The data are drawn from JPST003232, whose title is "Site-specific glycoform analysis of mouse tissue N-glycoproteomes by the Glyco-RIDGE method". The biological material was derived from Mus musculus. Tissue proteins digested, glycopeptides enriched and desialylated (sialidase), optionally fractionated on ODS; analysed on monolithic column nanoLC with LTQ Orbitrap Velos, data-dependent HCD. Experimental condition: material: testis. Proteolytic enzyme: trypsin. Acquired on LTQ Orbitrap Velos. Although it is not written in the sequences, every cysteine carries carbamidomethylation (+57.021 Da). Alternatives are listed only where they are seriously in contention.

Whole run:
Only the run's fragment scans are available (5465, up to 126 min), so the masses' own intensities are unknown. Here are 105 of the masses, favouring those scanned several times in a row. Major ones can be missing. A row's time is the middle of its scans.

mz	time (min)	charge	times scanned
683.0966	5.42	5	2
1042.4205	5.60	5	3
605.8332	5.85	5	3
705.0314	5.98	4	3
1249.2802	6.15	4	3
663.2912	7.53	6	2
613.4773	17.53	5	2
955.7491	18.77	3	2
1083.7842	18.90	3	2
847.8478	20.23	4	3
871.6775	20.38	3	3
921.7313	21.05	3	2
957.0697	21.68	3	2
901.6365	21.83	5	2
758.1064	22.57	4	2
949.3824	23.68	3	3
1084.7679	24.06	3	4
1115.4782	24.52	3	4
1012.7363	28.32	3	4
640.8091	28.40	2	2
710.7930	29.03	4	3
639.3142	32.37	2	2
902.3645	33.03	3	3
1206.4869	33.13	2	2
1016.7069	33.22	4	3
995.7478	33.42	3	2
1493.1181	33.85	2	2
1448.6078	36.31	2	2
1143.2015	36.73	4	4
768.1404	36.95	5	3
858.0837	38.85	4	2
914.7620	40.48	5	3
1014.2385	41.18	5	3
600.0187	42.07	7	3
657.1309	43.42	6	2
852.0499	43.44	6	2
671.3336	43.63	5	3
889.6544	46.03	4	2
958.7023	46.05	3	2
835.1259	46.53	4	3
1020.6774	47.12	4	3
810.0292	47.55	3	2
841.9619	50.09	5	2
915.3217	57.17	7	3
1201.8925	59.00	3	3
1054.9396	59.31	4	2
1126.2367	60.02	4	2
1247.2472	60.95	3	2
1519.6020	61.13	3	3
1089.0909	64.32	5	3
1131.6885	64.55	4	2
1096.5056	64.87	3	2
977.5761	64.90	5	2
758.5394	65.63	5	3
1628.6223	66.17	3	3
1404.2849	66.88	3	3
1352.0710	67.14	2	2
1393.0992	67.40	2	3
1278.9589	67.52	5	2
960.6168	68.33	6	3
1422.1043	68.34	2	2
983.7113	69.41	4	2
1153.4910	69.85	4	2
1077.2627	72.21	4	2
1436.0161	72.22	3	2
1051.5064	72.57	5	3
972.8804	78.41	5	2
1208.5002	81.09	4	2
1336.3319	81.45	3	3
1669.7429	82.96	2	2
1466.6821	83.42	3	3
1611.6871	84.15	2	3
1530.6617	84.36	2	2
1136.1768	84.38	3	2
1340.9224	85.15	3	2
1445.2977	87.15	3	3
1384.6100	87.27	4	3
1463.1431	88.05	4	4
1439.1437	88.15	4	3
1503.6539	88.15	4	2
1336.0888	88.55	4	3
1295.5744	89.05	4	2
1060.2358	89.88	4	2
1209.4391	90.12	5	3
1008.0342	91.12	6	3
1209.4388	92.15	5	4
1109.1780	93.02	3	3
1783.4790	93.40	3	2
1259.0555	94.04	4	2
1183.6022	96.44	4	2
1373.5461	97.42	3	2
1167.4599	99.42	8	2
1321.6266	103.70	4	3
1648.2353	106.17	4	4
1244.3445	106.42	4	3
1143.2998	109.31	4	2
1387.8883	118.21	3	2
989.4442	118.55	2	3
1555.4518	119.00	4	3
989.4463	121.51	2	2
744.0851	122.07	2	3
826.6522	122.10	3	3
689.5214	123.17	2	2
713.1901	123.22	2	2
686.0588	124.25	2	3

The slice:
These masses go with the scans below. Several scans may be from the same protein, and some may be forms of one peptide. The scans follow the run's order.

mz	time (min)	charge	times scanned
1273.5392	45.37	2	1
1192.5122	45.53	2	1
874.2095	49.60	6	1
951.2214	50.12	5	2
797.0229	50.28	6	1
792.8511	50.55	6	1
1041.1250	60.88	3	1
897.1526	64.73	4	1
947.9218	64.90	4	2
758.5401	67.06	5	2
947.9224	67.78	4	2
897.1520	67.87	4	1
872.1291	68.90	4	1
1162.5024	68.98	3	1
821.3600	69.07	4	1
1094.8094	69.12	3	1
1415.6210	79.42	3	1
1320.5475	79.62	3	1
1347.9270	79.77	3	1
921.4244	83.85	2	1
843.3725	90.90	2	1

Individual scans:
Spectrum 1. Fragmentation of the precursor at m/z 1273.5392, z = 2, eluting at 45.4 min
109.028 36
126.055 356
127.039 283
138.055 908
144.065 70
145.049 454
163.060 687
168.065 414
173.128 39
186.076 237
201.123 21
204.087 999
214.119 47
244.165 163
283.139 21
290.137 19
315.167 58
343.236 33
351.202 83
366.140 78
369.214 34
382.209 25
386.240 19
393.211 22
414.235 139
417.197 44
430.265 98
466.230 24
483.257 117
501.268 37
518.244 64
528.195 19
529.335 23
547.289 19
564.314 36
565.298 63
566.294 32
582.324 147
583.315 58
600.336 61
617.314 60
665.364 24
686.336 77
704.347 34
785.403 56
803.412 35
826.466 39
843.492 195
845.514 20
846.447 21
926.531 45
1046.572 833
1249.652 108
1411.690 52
Annotated peaks:
244.165 → y2 +PK
343.236 → y3 +V
430.265 → y4 +S
529.335 → y5 +V
201.123 → b2 +TV
315.167 → b3 +N
414.235 → b4 +V
501.268 → b5 +S
600.336 → b6 +V
483.257 → b5-H2O
582.324 → b6-H2O
173.128 → a2
386.240 → a4
138.055 → HexNAc fragment
144.065 → HexNAc fragment
168.065 → HexNAc-2H2O
186.076 → HexNAc-H2O
204.087 → HexNAc
366.140 → HexHexNAc
528.195 → Hex2HexNAc
843.492 → Y0
1046.572 → Y1
1249.652 → Y2
214.119 → int. VN
Best hit: TVN[Glycan:HexNAc2Hex8]VSVPK
Probability: 90%

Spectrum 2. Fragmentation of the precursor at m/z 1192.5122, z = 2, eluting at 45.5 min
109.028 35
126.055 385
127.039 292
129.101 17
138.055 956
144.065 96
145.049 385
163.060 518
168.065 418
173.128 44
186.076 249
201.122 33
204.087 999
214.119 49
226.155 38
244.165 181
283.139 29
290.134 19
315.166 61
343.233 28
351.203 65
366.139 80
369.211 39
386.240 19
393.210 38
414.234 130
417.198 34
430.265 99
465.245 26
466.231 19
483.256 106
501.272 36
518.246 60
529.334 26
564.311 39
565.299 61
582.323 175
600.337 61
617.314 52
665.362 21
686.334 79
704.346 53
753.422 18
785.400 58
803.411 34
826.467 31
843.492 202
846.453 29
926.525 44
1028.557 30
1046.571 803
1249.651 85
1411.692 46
Annotated peaks:
244.165 → y2 +PK
343.233 → y3 +V
430.265 → y4 +S
529.334 → y5 +V
201.122 → b2 +TV
315.166 → b3 +N
414.234 → b4 +V
600.337 → b6 +SV
129.101 → y1-H2O
226.155 → y2-H2O
483.256 → b5-H2O
582.323 → b6-H2O
173.128 → a2
386.240 → a4
138.055 → HexNAc fragment
144.065 → HexNAc fragment
168.065 → HexNAc-2H2O
186.076 → HexNAc-H2O
204.087 → HexNAc
366.139 → HexHexNAc
843.492 → Y0
1046.571 → Y1
1249.651 → Y2
1411.692 → Y3
214.119 → int. VN
Best hit: TVN[Glycan:HexNAc2Hex7]VSVPK
Probability: 90%

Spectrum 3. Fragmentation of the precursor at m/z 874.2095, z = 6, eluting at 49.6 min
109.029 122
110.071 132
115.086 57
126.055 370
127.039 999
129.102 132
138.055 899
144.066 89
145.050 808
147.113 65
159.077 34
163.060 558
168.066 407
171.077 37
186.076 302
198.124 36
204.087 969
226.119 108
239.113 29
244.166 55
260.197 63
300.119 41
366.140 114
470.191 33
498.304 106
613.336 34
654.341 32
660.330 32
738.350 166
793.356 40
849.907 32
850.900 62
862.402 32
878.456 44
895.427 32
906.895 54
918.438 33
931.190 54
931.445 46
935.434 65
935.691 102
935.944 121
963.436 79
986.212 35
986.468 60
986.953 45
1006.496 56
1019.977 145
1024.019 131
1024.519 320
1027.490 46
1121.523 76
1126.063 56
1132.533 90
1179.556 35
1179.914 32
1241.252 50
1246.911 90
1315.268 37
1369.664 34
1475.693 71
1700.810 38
Annotated peaks:
147.113 → y1 +K
260.197 → y2 +L
498.304 → y4 +TH
613.336 → y5 +D
878.456 → y7 +HQ
1006.496 → y8 +Q
1121.523 → y9 +D
1475.693 → y12 +PQE
738.350 → y12 2+
1700.810 → y14 +PQ
850.900 → y14 2+
918.438 → b15 2+
129.102 → y1-H2O
793.356 → y13-H2O 2+
1024.019 → y17-NH3 2+
138.055 → HexNAc fragment
144.066 → HexNAc fragment
168.066 → HexNAc-2H2O
186.076 → HexNAc-H2O
204.087 → HexNAc
366.140 → HexHexNAc
935.434 → Y1 4+
986.212 → Y2 4+
1246.911 → Y1 3+
198.124 → int. PQ-CO
226.119 → int. PQ
239.113 → int. TH
470.191 → int. PQED
110.071 → H immonium
935.691 → Y1 4+ iso1
935.944 → Y1 4+ iso2
986.468 → Y2 4+ iso1
1024.519 → y17-NH3 2+ iso1
Best hit: FPERQQSN[Glycan:HexNAc2Hex8]TCHSHLLPQPQEDQHQDTHLK picked at isotope +2
Probability: 90%

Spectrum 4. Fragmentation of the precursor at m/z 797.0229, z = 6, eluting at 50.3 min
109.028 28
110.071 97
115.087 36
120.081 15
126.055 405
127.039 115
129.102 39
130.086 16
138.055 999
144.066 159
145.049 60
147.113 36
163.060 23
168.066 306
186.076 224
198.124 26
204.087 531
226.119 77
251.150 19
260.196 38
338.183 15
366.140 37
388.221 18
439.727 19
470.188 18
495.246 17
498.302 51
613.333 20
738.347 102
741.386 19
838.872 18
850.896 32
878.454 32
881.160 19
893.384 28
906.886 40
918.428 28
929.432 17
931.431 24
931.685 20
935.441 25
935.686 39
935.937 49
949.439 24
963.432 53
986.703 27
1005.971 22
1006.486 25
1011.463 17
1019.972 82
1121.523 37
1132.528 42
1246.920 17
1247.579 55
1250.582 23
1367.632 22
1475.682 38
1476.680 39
Annotated peaks:
147.113 → y1 +K
260.196 → y2 +L
498.302 → y4 +TH
613.333 → y5 +D
741.386 → y6 +Q
878.454 → y7 +H
439.727 → y7 2+
1121.523 → y9 +DQ
1250.582 → y10 +E
1475.682 → y12 +PQ
738.347 → y12 2+
850.896 → y14 2+ +PQ
918.428 → b15 2+
129.102 → y1-H2O
130.086 → y1-NH3
495.246 → y8-NH3 2+
138.055 → HexNAc fragment
144.066 → HexNAc fragment
168.066 → HexNAc-2H2O
186.076 → HexNAc-H2O
204.087 → HexNAc
366.140 → HexHexNAc
935.441 → Y1 4+
1246.920 → Y1 3+
1476.680 → Y5 3+
198.124 → int. PQ-CO
226.119 → int. PQ
251.150 → int. HL
338.183 → int. SHL
470.188 → int. PQED
110.071 → H immonium
120.081 → F immonium
935.686 → Y1 4+ iso1
935.937 → Y1 4+ iso2
Best hit: FPERQQSNTCHSHLLPQPQEDQHQDTHLK with an N-glycan of about 1241 Da, composition not settled
Probability: 90%

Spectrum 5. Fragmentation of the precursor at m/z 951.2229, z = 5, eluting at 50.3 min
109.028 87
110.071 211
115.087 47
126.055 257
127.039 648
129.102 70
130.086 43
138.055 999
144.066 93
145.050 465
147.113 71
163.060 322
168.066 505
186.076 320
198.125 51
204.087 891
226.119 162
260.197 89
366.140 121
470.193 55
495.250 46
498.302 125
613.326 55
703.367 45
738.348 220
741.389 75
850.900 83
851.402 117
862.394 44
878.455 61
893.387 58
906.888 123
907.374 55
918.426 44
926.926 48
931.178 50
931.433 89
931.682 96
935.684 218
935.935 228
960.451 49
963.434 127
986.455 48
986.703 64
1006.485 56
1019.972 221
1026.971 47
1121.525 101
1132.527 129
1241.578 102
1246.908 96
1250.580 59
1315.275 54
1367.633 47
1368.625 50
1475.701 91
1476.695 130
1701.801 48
Annotated peaks:
147.113 → y1 +K
260.197 → y2 +L
498.302 → y4 +TH
613.326 → y5 +D
741.389 → y6 +Q
878.455 → y7 +H
1121.525 → y9 +DQ
1250.580 → y10 +E
1475.701 → y12 +PQ
738.348 → y12 2+
850.900 → y14 2+ +PQ
918.426 → b15 2+
129.102 → y1-H2O
130.086 → y1-NH3
495.250 → y8-NH3 2+
138.055 → HexNAc fragment
144.066 → HexNAc fragment
168.066 → HexNAc-2H2O
186.076 → HexNAc-H2O
204.087 → HexNAc
366.140 → HexHexNAc
1246.908 → Y1 3+
1368.625 → Y3 3+
198.125 → int. PQ-CO
226.119 → int. PQ
110.071 → H immonium
851.402 → y14 2+ iso1
1476.695 → y12 iso1
Best hit: FPERQQSN[Glycan:HexNAc2Hex5]TCHSHLLPQPQEDQHQDTHLK
Probability: 90%

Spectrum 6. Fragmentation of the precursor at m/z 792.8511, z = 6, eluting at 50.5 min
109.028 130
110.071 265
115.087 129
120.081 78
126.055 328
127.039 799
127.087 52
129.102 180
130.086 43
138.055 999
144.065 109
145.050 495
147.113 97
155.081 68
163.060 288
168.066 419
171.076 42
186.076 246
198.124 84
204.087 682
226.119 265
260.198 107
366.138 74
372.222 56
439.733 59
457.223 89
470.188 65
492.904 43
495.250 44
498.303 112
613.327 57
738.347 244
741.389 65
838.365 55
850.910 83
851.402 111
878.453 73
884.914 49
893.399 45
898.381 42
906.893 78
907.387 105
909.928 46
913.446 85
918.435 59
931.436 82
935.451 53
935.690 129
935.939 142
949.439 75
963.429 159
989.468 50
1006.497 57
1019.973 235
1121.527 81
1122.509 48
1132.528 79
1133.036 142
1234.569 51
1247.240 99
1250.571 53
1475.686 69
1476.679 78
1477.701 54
Annotated peaks:
147.113 → y1 +K
260.198 → y2 +L
498.303 → y4 +TH
613.327 → y5 +D
741.389 → y6 +Q
878.453 → y7 +H
439.733 → y7 2+
1006.497 → y8 +Q
1121.527 → y9 +D
1250.571 → y10 +E
1475.686 → y12 +PQ
738.347 → y12 2+
850.910 → y14 2+ +PQ
918.435 → b15 2+
129.102 → y1-H2O
130.086 → y1-NH3
989.468 → y8-NH3
495.250 → y8-NH3 2+
909.928 → b15-NH3 2+
138.055 → HexNAc fragment
144.065 → HexNAc fragment
168.066 → HexNAc-2H2O
186.076 → HexNAc-H2O
204.087 → HexNAc
366.138 → HexHexNAc
935.451 → Y1 4+
1476.679 → Y5 3+
198.124 → int. PQ-CO
226.119 → int. PQ
470.188 → int. PQED
110.071 → H immonium
120.081 → F immonium
Best hit: FPERQQSN[Glycan:HexNAc2Hex5]TCHSHLLPQPQEDQHQDTHLK
Probability: 90%

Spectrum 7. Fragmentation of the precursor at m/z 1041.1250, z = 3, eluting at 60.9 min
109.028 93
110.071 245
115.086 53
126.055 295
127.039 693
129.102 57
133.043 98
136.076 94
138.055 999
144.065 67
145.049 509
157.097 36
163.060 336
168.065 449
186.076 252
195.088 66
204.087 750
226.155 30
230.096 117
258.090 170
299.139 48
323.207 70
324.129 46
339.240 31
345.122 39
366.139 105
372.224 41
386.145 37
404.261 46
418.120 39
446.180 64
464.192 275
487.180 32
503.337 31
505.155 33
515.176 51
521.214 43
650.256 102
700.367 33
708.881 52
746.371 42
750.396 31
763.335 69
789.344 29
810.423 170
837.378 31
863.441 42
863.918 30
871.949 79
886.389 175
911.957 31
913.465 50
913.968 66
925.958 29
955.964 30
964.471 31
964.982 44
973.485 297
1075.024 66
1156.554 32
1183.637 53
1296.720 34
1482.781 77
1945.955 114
Annotated peaks:
404.261 → y3 +TRK
708.881 → y12 2+
464.192 → b3 +YYH
521.214 → b4 +G
650.256 → b5 +E
763.335 → b6 +L
129.102 → y1-H2O
700.367 → y12-NH3 2+
446.180 → b3-H2O
299.139 → a2
138.055 → HexNAc fragment
144.065 → HexNAc fragment
168.065 → HexNAc-2H2O
186.076 → HexNAc-H2O
204.087 → HexNAc
366.139 → HexHexNAc
871.949 → Y0 2+
973.485 → Y1 2+
1075.024 → Y2 2+
1945.955 → Y1
195.088 → int. HG
324.129 → int. HGE
110.071 → H immonium
136.076 → Y immonium
Best hit: YYHGELSYLN[Glycan:HexNAc2Hex6]VTRK
Probability: 90%

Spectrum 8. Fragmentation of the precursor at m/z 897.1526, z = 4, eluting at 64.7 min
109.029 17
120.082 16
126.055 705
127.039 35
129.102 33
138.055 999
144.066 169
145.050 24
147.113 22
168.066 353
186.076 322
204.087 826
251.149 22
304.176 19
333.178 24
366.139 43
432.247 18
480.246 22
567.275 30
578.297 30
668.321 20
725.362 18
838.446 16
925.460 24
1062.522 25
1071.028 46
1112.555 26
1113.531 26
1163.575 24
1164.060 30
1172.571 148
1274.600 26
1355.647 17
Annotated peaks:
147.113 → y1 +K
333.178 → y3 +GE
480.246 → y4 +F
567.275 → y5 +S
668.321 → y6 +T
925.460 → y9 +SGL
304.176 → b2 +FR
578.297 → b4 +HH
725.362 → b5 +F
129.102 → y1-H2O
138.055 → HexNAc fragment
144.066 → HexNAc fragment
168.066 → HexNAc-2H2O
186.076 → HexNAc-H2O
204.087 → HexNAc
366.139 → HexHexNAc
1071.028 → Y0 2+
1172.571 → Y1 2+
120.082 → F immonium
Best hit: FRHHFYTNISGLTSFGEK carrying about 1445 Da of N-glycan of unsettled composition
Probability: 90%

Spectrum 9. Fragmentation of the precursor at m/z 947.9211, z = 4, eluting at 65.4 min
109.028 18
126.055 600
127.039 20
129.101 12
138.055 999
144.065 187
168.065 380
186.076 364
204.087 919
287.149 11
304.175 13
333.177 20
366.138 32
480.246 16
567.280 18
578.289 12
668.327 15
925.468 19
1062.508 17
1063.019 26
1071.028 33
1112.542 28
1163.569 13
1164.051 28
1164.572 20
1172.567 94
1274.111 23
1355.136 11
Annotated peaks:
333.177 → y3 +GEK
480.246 → y4 +F
567.280 → y5 +S
668.327 → y6 +T
925.468 → y9 +SGL
304.175 → b2 +FR
578.289 → b4 +HH
129.101 → y1-H2O
287.149 → b2-NH3
138.055 → HexNAc fragment
144.065 → HexNAc fragment
168.065 → HexNAc-2H2O
186.076 → HexNAc-H2O
204.087 → HexNAc
366.138 → HexHexNAc
1071.028 → Y0 2+
1172.567 → Y1 2+
1274.111 → Y2 2+
1355.136 → Y3 2+
Best hit: FRHHFYTNISGLTSFGEK with an N-glycan of about 1648 Da, composition not settled
Probability: 90%

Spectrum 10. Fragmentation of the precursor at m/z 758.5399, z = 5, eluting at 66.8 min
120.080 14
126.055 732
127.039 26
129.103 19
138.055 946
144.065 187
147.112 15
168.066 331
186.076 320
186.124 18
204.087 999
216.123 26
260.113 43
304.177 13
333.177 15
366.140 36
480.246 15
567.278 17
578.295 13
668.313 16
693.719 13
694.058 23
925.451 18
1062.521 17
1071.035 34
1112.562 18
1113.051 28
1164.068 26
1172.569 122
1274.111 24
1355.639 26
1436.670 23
Annotated peaks:
147.112 → y1 +K
333.177 → y3 +GE
480.246 → y4 +F
567.278 → y5 +S
304.177 → b2 +FR
578.295 → b4 +HH
129.103 → y1-H2O
138.055 → HexNAc fragment
144.065 → HexNAc fragment
168.066 → HexNAc-2H2O
186.076 → HexNAc-H2O
204.087 → HexNAc
366.140 → HexHexNAc
1071.035 → Y0 2+
1172.569 → Y1 2+
1274.111 → Y2 2+
120.080 → F immonium
Best hit: FRHHFYTNISGLTSFGEK carrying about 1648 Da of N-glycan of unsettled composition
Probability: 90%

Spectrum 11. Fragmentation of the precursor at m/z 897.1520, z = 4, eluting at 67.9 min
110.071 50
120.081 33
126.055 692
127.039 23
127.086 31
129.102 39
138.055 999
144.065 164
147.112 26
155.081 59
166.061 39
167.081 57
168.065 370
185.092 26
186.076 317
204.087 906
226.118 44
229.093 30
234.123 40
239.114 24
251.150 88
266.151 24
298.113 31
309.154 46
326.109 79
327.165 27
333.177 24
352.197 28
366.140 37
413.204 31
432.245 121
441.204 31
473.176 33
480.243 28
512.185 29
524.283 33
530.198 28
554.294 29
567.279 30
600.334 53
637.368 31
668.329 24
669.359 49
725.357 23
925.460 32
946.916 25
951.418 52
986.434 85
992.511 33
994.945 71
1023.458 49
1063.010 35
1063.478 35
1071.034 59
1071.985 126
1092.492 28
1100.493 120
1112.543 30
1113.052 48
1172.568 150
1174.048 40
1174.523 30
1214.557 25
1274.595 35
Annotated peaks:
147.112 → y1 +K
333.177 → y3 +GE
480.243 → y4 +F
567.279 → y5 +S
668.329 → y6 +T
925.460 → y9 +SGL
725.357 → b5
129.102 → y1-H2O
138.055 → HexNAc fragment
144.065 → HexNAc fragment
168.065 → HexNAc-2H2O
186.076 → HexNAc-H2O
204.087 → HexNAc
366.140 → HexHexNAc
1071.034 → Y0 2+
1172.568 → Y1 2+
110.071 → H immonium
120.081 → F immonium
Best hit: FRHHFYTNISGLTSFGEK with an N-glycan of about 1445 Da, composition not settled
Probability: 90%

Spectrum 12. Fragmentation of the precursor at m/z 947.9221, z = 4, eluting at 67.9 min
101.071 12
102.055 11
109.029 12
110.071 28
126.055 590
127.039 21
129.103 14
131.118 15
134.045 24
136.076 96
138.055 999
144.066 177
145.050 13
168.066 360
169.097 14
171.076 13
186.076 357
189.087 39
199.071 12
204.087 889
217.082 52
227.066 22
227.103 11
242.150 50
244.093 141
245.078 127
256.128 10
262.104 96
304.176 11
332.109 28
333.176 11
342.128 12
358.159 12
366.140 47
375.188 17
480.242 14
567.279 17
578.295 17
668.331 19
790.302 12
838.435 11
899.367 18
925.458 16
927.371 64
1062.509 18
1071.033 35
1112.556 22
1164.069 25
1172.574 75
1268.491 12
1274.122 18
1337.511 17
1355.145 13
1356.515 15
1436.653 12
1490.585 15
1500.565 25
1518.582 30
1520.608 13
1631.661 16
Annotated peaks:
333.176 → y3 +GEK
480.242 → y4 +F
567.279 → y5 +S
668.331 → y6 +T
838.435 → y8 +GL
925.458 → y9 +S
304.176 → b2 +FR
578.295 → b4 +HH
129.103 → y1-H2O
138.055 → HexNAc fragment
144.066 → HexNAc fragment
168.066 → HexNAc-2H2O
186.076 → HexNAc-H2O
204.087 → HexNAc
366.140 → HexHexNAc
1071.033 → Y0 2+
1172.574 → Y1 2+
1274.122 → Y2 2+
1355.145 → Y3 2+
171.076 → int. TS-H2O
189.087 → int. TS
102.055 → E immonium
110.071 → H immonium
136.076 → Y immonium
Best hit: FRHHFYTNISGLTSFGEK carrying about 1648 Da of N-glycan of unsettled composition
Probability: 90%

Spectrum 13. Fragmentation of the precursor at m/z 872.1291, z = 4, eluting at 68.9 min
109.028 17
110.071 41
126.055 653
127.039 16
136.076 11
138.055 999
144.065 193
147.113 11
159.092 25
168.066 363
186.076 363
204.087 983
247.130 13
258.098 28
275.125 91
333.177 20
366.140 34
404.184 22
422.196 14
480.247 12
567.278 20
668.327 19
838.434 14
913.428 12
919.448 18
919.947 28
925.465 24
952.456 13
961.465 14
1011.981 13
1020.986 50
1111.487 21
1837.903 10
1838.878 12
Annotated peaks:
147.113 → y1 +K
333.177 → y3 +GE
480.247 → y4 +F
567.278 → y5 +S
668.327 → y6 +T
838.434 → y8 +GL
925.465 → y9 +S
275.125 → b2 +HH
422.196 → b3 +F
913.428 → b7
404.184 → b3-H2O
247.130 → a2
138.055 → HexNAc fragment
144.065 → HexNAc fragment
168.066 → HexNAc-2H2O
186.076 → HexNAc-H2O
204.087 → HexNAc
366.140 → HexHexNAc
919.448 → Y0 2+
1020.986 → Y1 2+
1837.903 → Y0
110.071 → H immonium
136.076 → Y immonium
919.947 → Y0 2+ iso1
Best hit: HHFYTNISGLTSFGEK plus an N-glycan near 1648 Da; its composition is open
Probability: 90%

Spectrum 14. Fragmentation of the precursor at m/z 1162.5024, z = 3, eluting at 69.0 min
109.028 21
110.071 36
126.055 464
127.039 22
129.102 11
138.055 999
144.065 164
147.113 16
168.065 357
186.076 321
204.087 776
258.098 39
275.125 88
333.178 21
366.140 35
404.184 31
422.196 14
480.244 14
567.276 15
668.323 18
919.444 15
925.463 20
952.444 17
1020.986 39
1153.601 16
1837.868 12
Annotated peaks:
147.113 → y1 +K
333.178 → y3 +GE
480.244 → y4 +F
567.276 → y5 +S
668.323 → y6 +T
925.463 → y9 +SGL
275.125 → b2 +HH
422.196 → b3 +F
129.102 → y1-H2O
404.184 → b3-H2O
138.055 → HexNAc fragment
144.065 → HexNAc fragment
168.065 → HexNAc-2H2O
186.076 → HexNAc-H2O
204.087 → HexNAc
366.140 → HexHexNAc
919.444 → Y0 2+
1020.986 → Y1 2+
1837.868 → Y0
110.071 → H immonium
Best hit: HHFYTNISGLTSFGEK, glycosylated (about 1648 Da of glycan, composition uncertain)
Probability: 90%

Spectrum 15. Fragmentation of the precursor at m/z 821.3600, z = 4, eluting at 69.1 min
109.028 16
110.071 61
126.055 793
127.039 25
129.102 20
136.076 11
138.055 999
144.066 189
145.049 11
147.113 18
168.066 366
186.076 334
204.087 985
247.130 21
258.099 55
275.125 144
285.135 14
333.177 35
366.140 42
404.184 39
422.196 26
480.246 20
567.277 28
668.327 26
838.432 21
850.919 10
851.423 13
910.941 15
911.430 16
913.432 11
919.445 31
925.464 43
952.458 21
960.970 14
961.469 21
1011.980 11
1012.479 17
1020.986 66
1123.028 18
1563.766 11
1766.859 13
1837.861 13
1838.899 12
Annotated peaks:
147.113 → y1 +K
333.177 → y3 +GE
480.246 → y4 +F
567.277 → y5 +S
668.327 → y6 +T
838.432 → y8 +GL
925.464 → y9 +S
1563.766 → y14
850.919 → y15 2+ +H
275.125 → b2 +HH
422.196 → b3 +F
913.432 → b7
129.102 → y1-H2O
404.184 → b3-H2O
247.130 → a2
138.055 → HexNAc fragment
144.066 → HexNAc fragment
168.066 → HexNAc-2H2O
186.076 → HexNAc-H2O
204.087 → HexNAc
366.140 → HexHexNAc
919.445 → Y0 2+
1020.986 → Y1 2+
285.135 → int. HF
110.071 → H immonium
136.076 → Y immonium
851.423 → y15 2+ iso1
Best hit: HHFYTNISGLTSFGEK with an N-glycan of about 1445 Da, composition not settled
Probability: 90%

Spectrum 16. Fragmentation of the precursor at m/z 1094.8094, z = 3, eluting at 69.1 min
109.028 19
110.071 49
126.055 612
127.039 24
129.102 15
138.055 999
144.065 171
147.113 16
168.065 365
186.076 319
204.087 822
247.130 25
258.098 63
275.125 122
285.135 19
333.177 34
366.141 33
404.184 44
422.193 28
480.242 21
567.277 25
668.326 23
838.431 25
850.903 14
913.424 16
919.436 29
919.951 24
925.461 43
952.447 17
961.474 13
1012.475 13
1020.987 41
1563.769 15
Annotated peaks: nothing assigned
Best hit: not identified

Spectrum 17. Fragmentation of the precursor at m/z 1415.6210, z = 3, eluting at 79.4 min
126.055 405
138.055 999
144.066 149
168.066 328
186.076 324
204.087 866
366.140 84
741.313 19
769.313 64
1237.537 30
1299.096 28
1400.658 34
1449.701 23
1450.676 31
Annotated peaks: nothing assigned
Best hit: not identified

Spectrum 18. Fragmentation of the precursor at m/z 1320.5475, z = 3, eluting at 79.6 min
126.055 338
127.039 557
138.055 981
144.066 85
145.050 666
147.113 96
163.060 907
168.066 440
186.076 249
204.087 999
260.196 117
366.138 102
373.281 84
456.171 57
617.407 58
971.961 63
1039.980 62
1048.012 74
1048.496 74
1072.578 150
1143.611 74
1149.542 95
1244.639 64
Annotated peaks:
147.113 → y1 +K
260.196 → y2 +I
373.281 → y3 +L
617.407 → y5 +LM
1072.578 → y9
1143.611 → y10 +A
1244.639 → y11 +T
138.055 → HexNAc fragment
144.066 → HexNAc fragment
168.066 → HexNAc-2H2O
186.076 → HexNAc-H2O
204.087 → HexNAc
366.138 → HexHexNAc
1048.012 → Y0 2+
1149.542 → Y1 2+
456.171 → int. PQDD
Best hit: YWN[Glycan:HexNAc2Hex9]YSHTAPQDDLMLIK
Probability: 90%

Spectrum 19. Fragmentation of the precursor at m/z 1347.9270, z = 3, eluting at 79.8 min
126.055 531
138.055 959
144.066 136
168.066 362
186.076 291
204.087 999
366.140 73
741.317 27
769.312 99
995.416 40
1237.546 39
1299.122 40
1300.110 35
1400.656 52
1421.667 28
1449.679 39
Annotated peaks: nothing assigned
Best hit: unassigned

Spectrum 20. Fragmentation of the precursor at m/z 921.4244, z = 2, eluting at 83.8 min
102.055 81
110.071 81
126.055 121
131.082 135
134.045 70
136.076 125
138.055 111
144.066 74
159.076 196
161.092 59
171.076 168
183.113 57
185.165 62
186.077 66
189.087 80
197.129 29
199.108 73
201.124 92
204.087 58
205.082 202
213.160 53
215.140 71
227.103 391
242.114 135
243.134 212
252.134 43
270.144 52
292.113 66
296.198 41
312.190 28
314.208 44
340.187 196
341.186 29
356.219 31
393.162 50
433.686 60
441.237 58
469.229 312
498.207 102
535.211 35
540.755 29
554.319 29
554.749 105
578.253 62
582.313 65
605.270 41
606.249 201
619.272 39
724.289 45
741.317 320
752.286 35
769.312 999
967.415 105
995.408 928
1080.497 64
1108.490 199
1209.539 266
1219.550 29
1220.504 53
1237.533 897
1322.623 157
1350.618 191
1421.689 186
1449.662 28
Annotated peaks:
134.045 → y1 +D
205.082 → y2 +A
292.113 → y3 +S
393.162 → y4 +T
535.211 → b4
606.249 → b5 +A
769.312 → b6 +Y
995.408 → b8 +PE
498.207 → b8 2+
1108.490 → b9 +L
554.749 → b9 2+
1237.533 → b10 +E
619.272 → b10 2+
1350.618 → b11 +L
752.286 → b6-NH3
1220.504 → b10-NH3
578.253 → a5
741.317 → a6
967.415 → a8
1080.497 → a9
1209.539 → a10
1322.623 → a11
131.082 → int. SA-CO
159.076 → int. SA
161.092 → int. TS-CO
171.076 → int. TS-H2O
183.113 → int. VT-H2O
185.165 → int. LV-CO
189.087 → int. TS
199.108 → int. PE-CO
201.124 → int. VT
213.160 → int. LV
215.140 → int. EL-CO
227.103 → int. PE
243.134 → int. EL
296.198 → int. LVT-H2O
314.208 → int. LVT
340.187 → int. PEL
356.219 → int. LEL
469.229 → int. PELE
582.313 → int. PELEL
102.055 → E immonium
136.076 → Y immonium
Best hit: RMCSAYPELELVTSAD
Probability: 99%

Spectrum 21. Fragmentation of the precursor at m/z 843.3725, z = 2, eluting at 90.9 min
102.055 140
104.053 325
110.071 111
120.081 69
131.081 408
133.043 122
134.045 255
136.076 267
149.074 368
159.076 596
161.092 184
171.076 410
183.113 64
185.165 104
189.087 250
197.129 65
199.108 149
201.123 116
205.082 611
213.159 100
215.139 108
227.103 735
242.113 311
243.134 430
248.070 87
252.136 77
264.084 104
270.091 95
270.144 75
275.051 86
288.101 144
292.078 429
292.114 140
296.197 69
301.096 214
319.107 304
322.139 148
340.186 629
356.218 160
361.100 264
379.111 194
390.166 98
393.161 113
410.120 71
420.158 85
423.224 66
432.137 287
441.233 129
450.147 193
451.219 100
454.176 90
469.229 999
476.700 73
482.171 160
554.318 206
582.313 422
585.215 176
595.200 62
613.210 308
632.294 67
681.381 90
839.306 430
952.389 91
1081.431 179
Compared with scan 20, this peptide measures about 156.10 Da lighter. The peaks in common include that scan's y1, y2, y3 and y4. Shifted by that mass: scan 20's b4 to 379.111 (b3 here), b5 to 450.147 (b4 here), b6 to 613.210 (b5 here), b8 to 839.306 (b7 here), b9 to 952.389 (b8 here).
Annotated peaks:
134.045 → y1 +D
205.082 → y2 +A
292.114 → y3 +S
393.161 → y4 +T
292.078 → b2 +MC
379.111 → b3 +S
450.147 → b4 +A
613.210 → b5 +Y
839.306 → b7 +PE
952.389 → b8 +L
1081.431 → b9 +E
361.100 → b3-H2O
432.137 → b4-H2O
595.200 → b5-H2O
264.084 → a2
585.215 → a5
301.096 → int. CSA-H2O
319.107 → int. CSA
322.139 → int. SAY
340.186 → int. PEL
356.218 → int. LEL
390.166 → int. YPE
469.229 → int. PELE
482.171 → int. CSAY
582.313 → int. PELEL
681.381 → int. PELELV
102.055 → E immonium
104.053 → M immonium
133.043 → C(cam) immonium
136.076 → Y immonium
Best hit: MCSAYPELELVTSAD
Probability: 99%

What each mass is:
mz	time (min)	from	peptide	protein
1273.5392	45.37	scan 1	TVN[Glycan:HexNAc2Hex8]VSVPK	Clptm1l
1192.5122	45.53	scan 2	TVN[Glycan:HexNAc2Hex7]VSVPK	Clptm1l
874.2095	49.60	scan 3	FPERQQSN[Glycan:HexNAc2Hex8]TCHSHLLPQPQEDQHQDTHLK picked at isotope +2	Dpep3
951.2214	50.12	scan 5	FPERQQSN[Glycan:HexNAc2Hex5]TCHSHLLPQPQEDQHQDTHLK	Dpep3
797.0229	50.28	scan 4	FPERQQSNTCHSHLLPQPQEDQHQDTHLK carrying about 1241 Da of N-glycan of unsettled composition	Dpep3
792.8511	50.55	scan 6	FPERQQSN[Glycan:HexNAc2Hex5]TCHSHLLPQPQEDQHQDTHLK	Dpep3
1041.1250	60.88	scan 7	YYHGELSYLN[Glycan:HexNAc2Hex6]VTRK	Ctsd
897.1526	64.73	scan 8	FRHHFYTNISGLTSFGEK with an N-glycan of about 1445 Da, composition not settled	Dpep3
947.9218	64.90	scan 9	FRHHFYTNISGLTSFGEK plus an N-glycan near 1648 Da; its composition is open	Dpep3
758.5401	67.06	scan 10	FRHHFYTNISGLTSFGEK, glycosylated (about 1648 Da of glycan, composition uncertain)	Dpep3
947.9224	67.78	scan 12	FRHHFYTNISGLTSFGEK, glycosylated (about 1648 Da of glycan, composition uncertain)	Dpep3
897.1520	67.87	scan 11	FRHHFYTNISGLTSFGEK, glycosylated (about 1445 Da of glycan, composition uncertain)	Dpep3
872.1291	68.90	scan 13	HHFYTNISGLTSFGEK with an N-glycan of about 1648 Da, composition not settled	Dpep3
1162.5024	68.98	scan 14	HHFYTNISGLTSFGEK plus an N-glycan near 1648 Da; its composition is open	Dpep3
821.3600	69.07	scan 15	HHFYTNISGLTSFGEK plus an N-glycan near 1445 Da; its composition is open	Dpep3
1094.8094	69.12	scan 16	not assigned	-
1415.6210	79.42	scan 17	not assigned	-
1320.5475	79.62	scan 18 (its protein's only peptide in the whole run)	YWN[Glycan:HexNAc2Hex9]YSHTAPQDDLMLIK	Prss37 (rests on one peptide)
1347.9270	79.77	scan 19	not assigned	-
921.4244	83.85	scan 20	RMCSAYPELELVTSAD	Dpep3
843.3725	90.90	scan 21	MCSAYPELELVTSAD	Dpep3

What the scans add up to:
- Scans 3, 4, 5, 6, 8, 9, 10, 11, 12, 13, 14, 15, 20 and 21: 5 peptides of Dipeptidase 3 (Dpep3, Q9DA79). These scans cover residues 163-178, 233-250 and 422-450 of its 493 residues.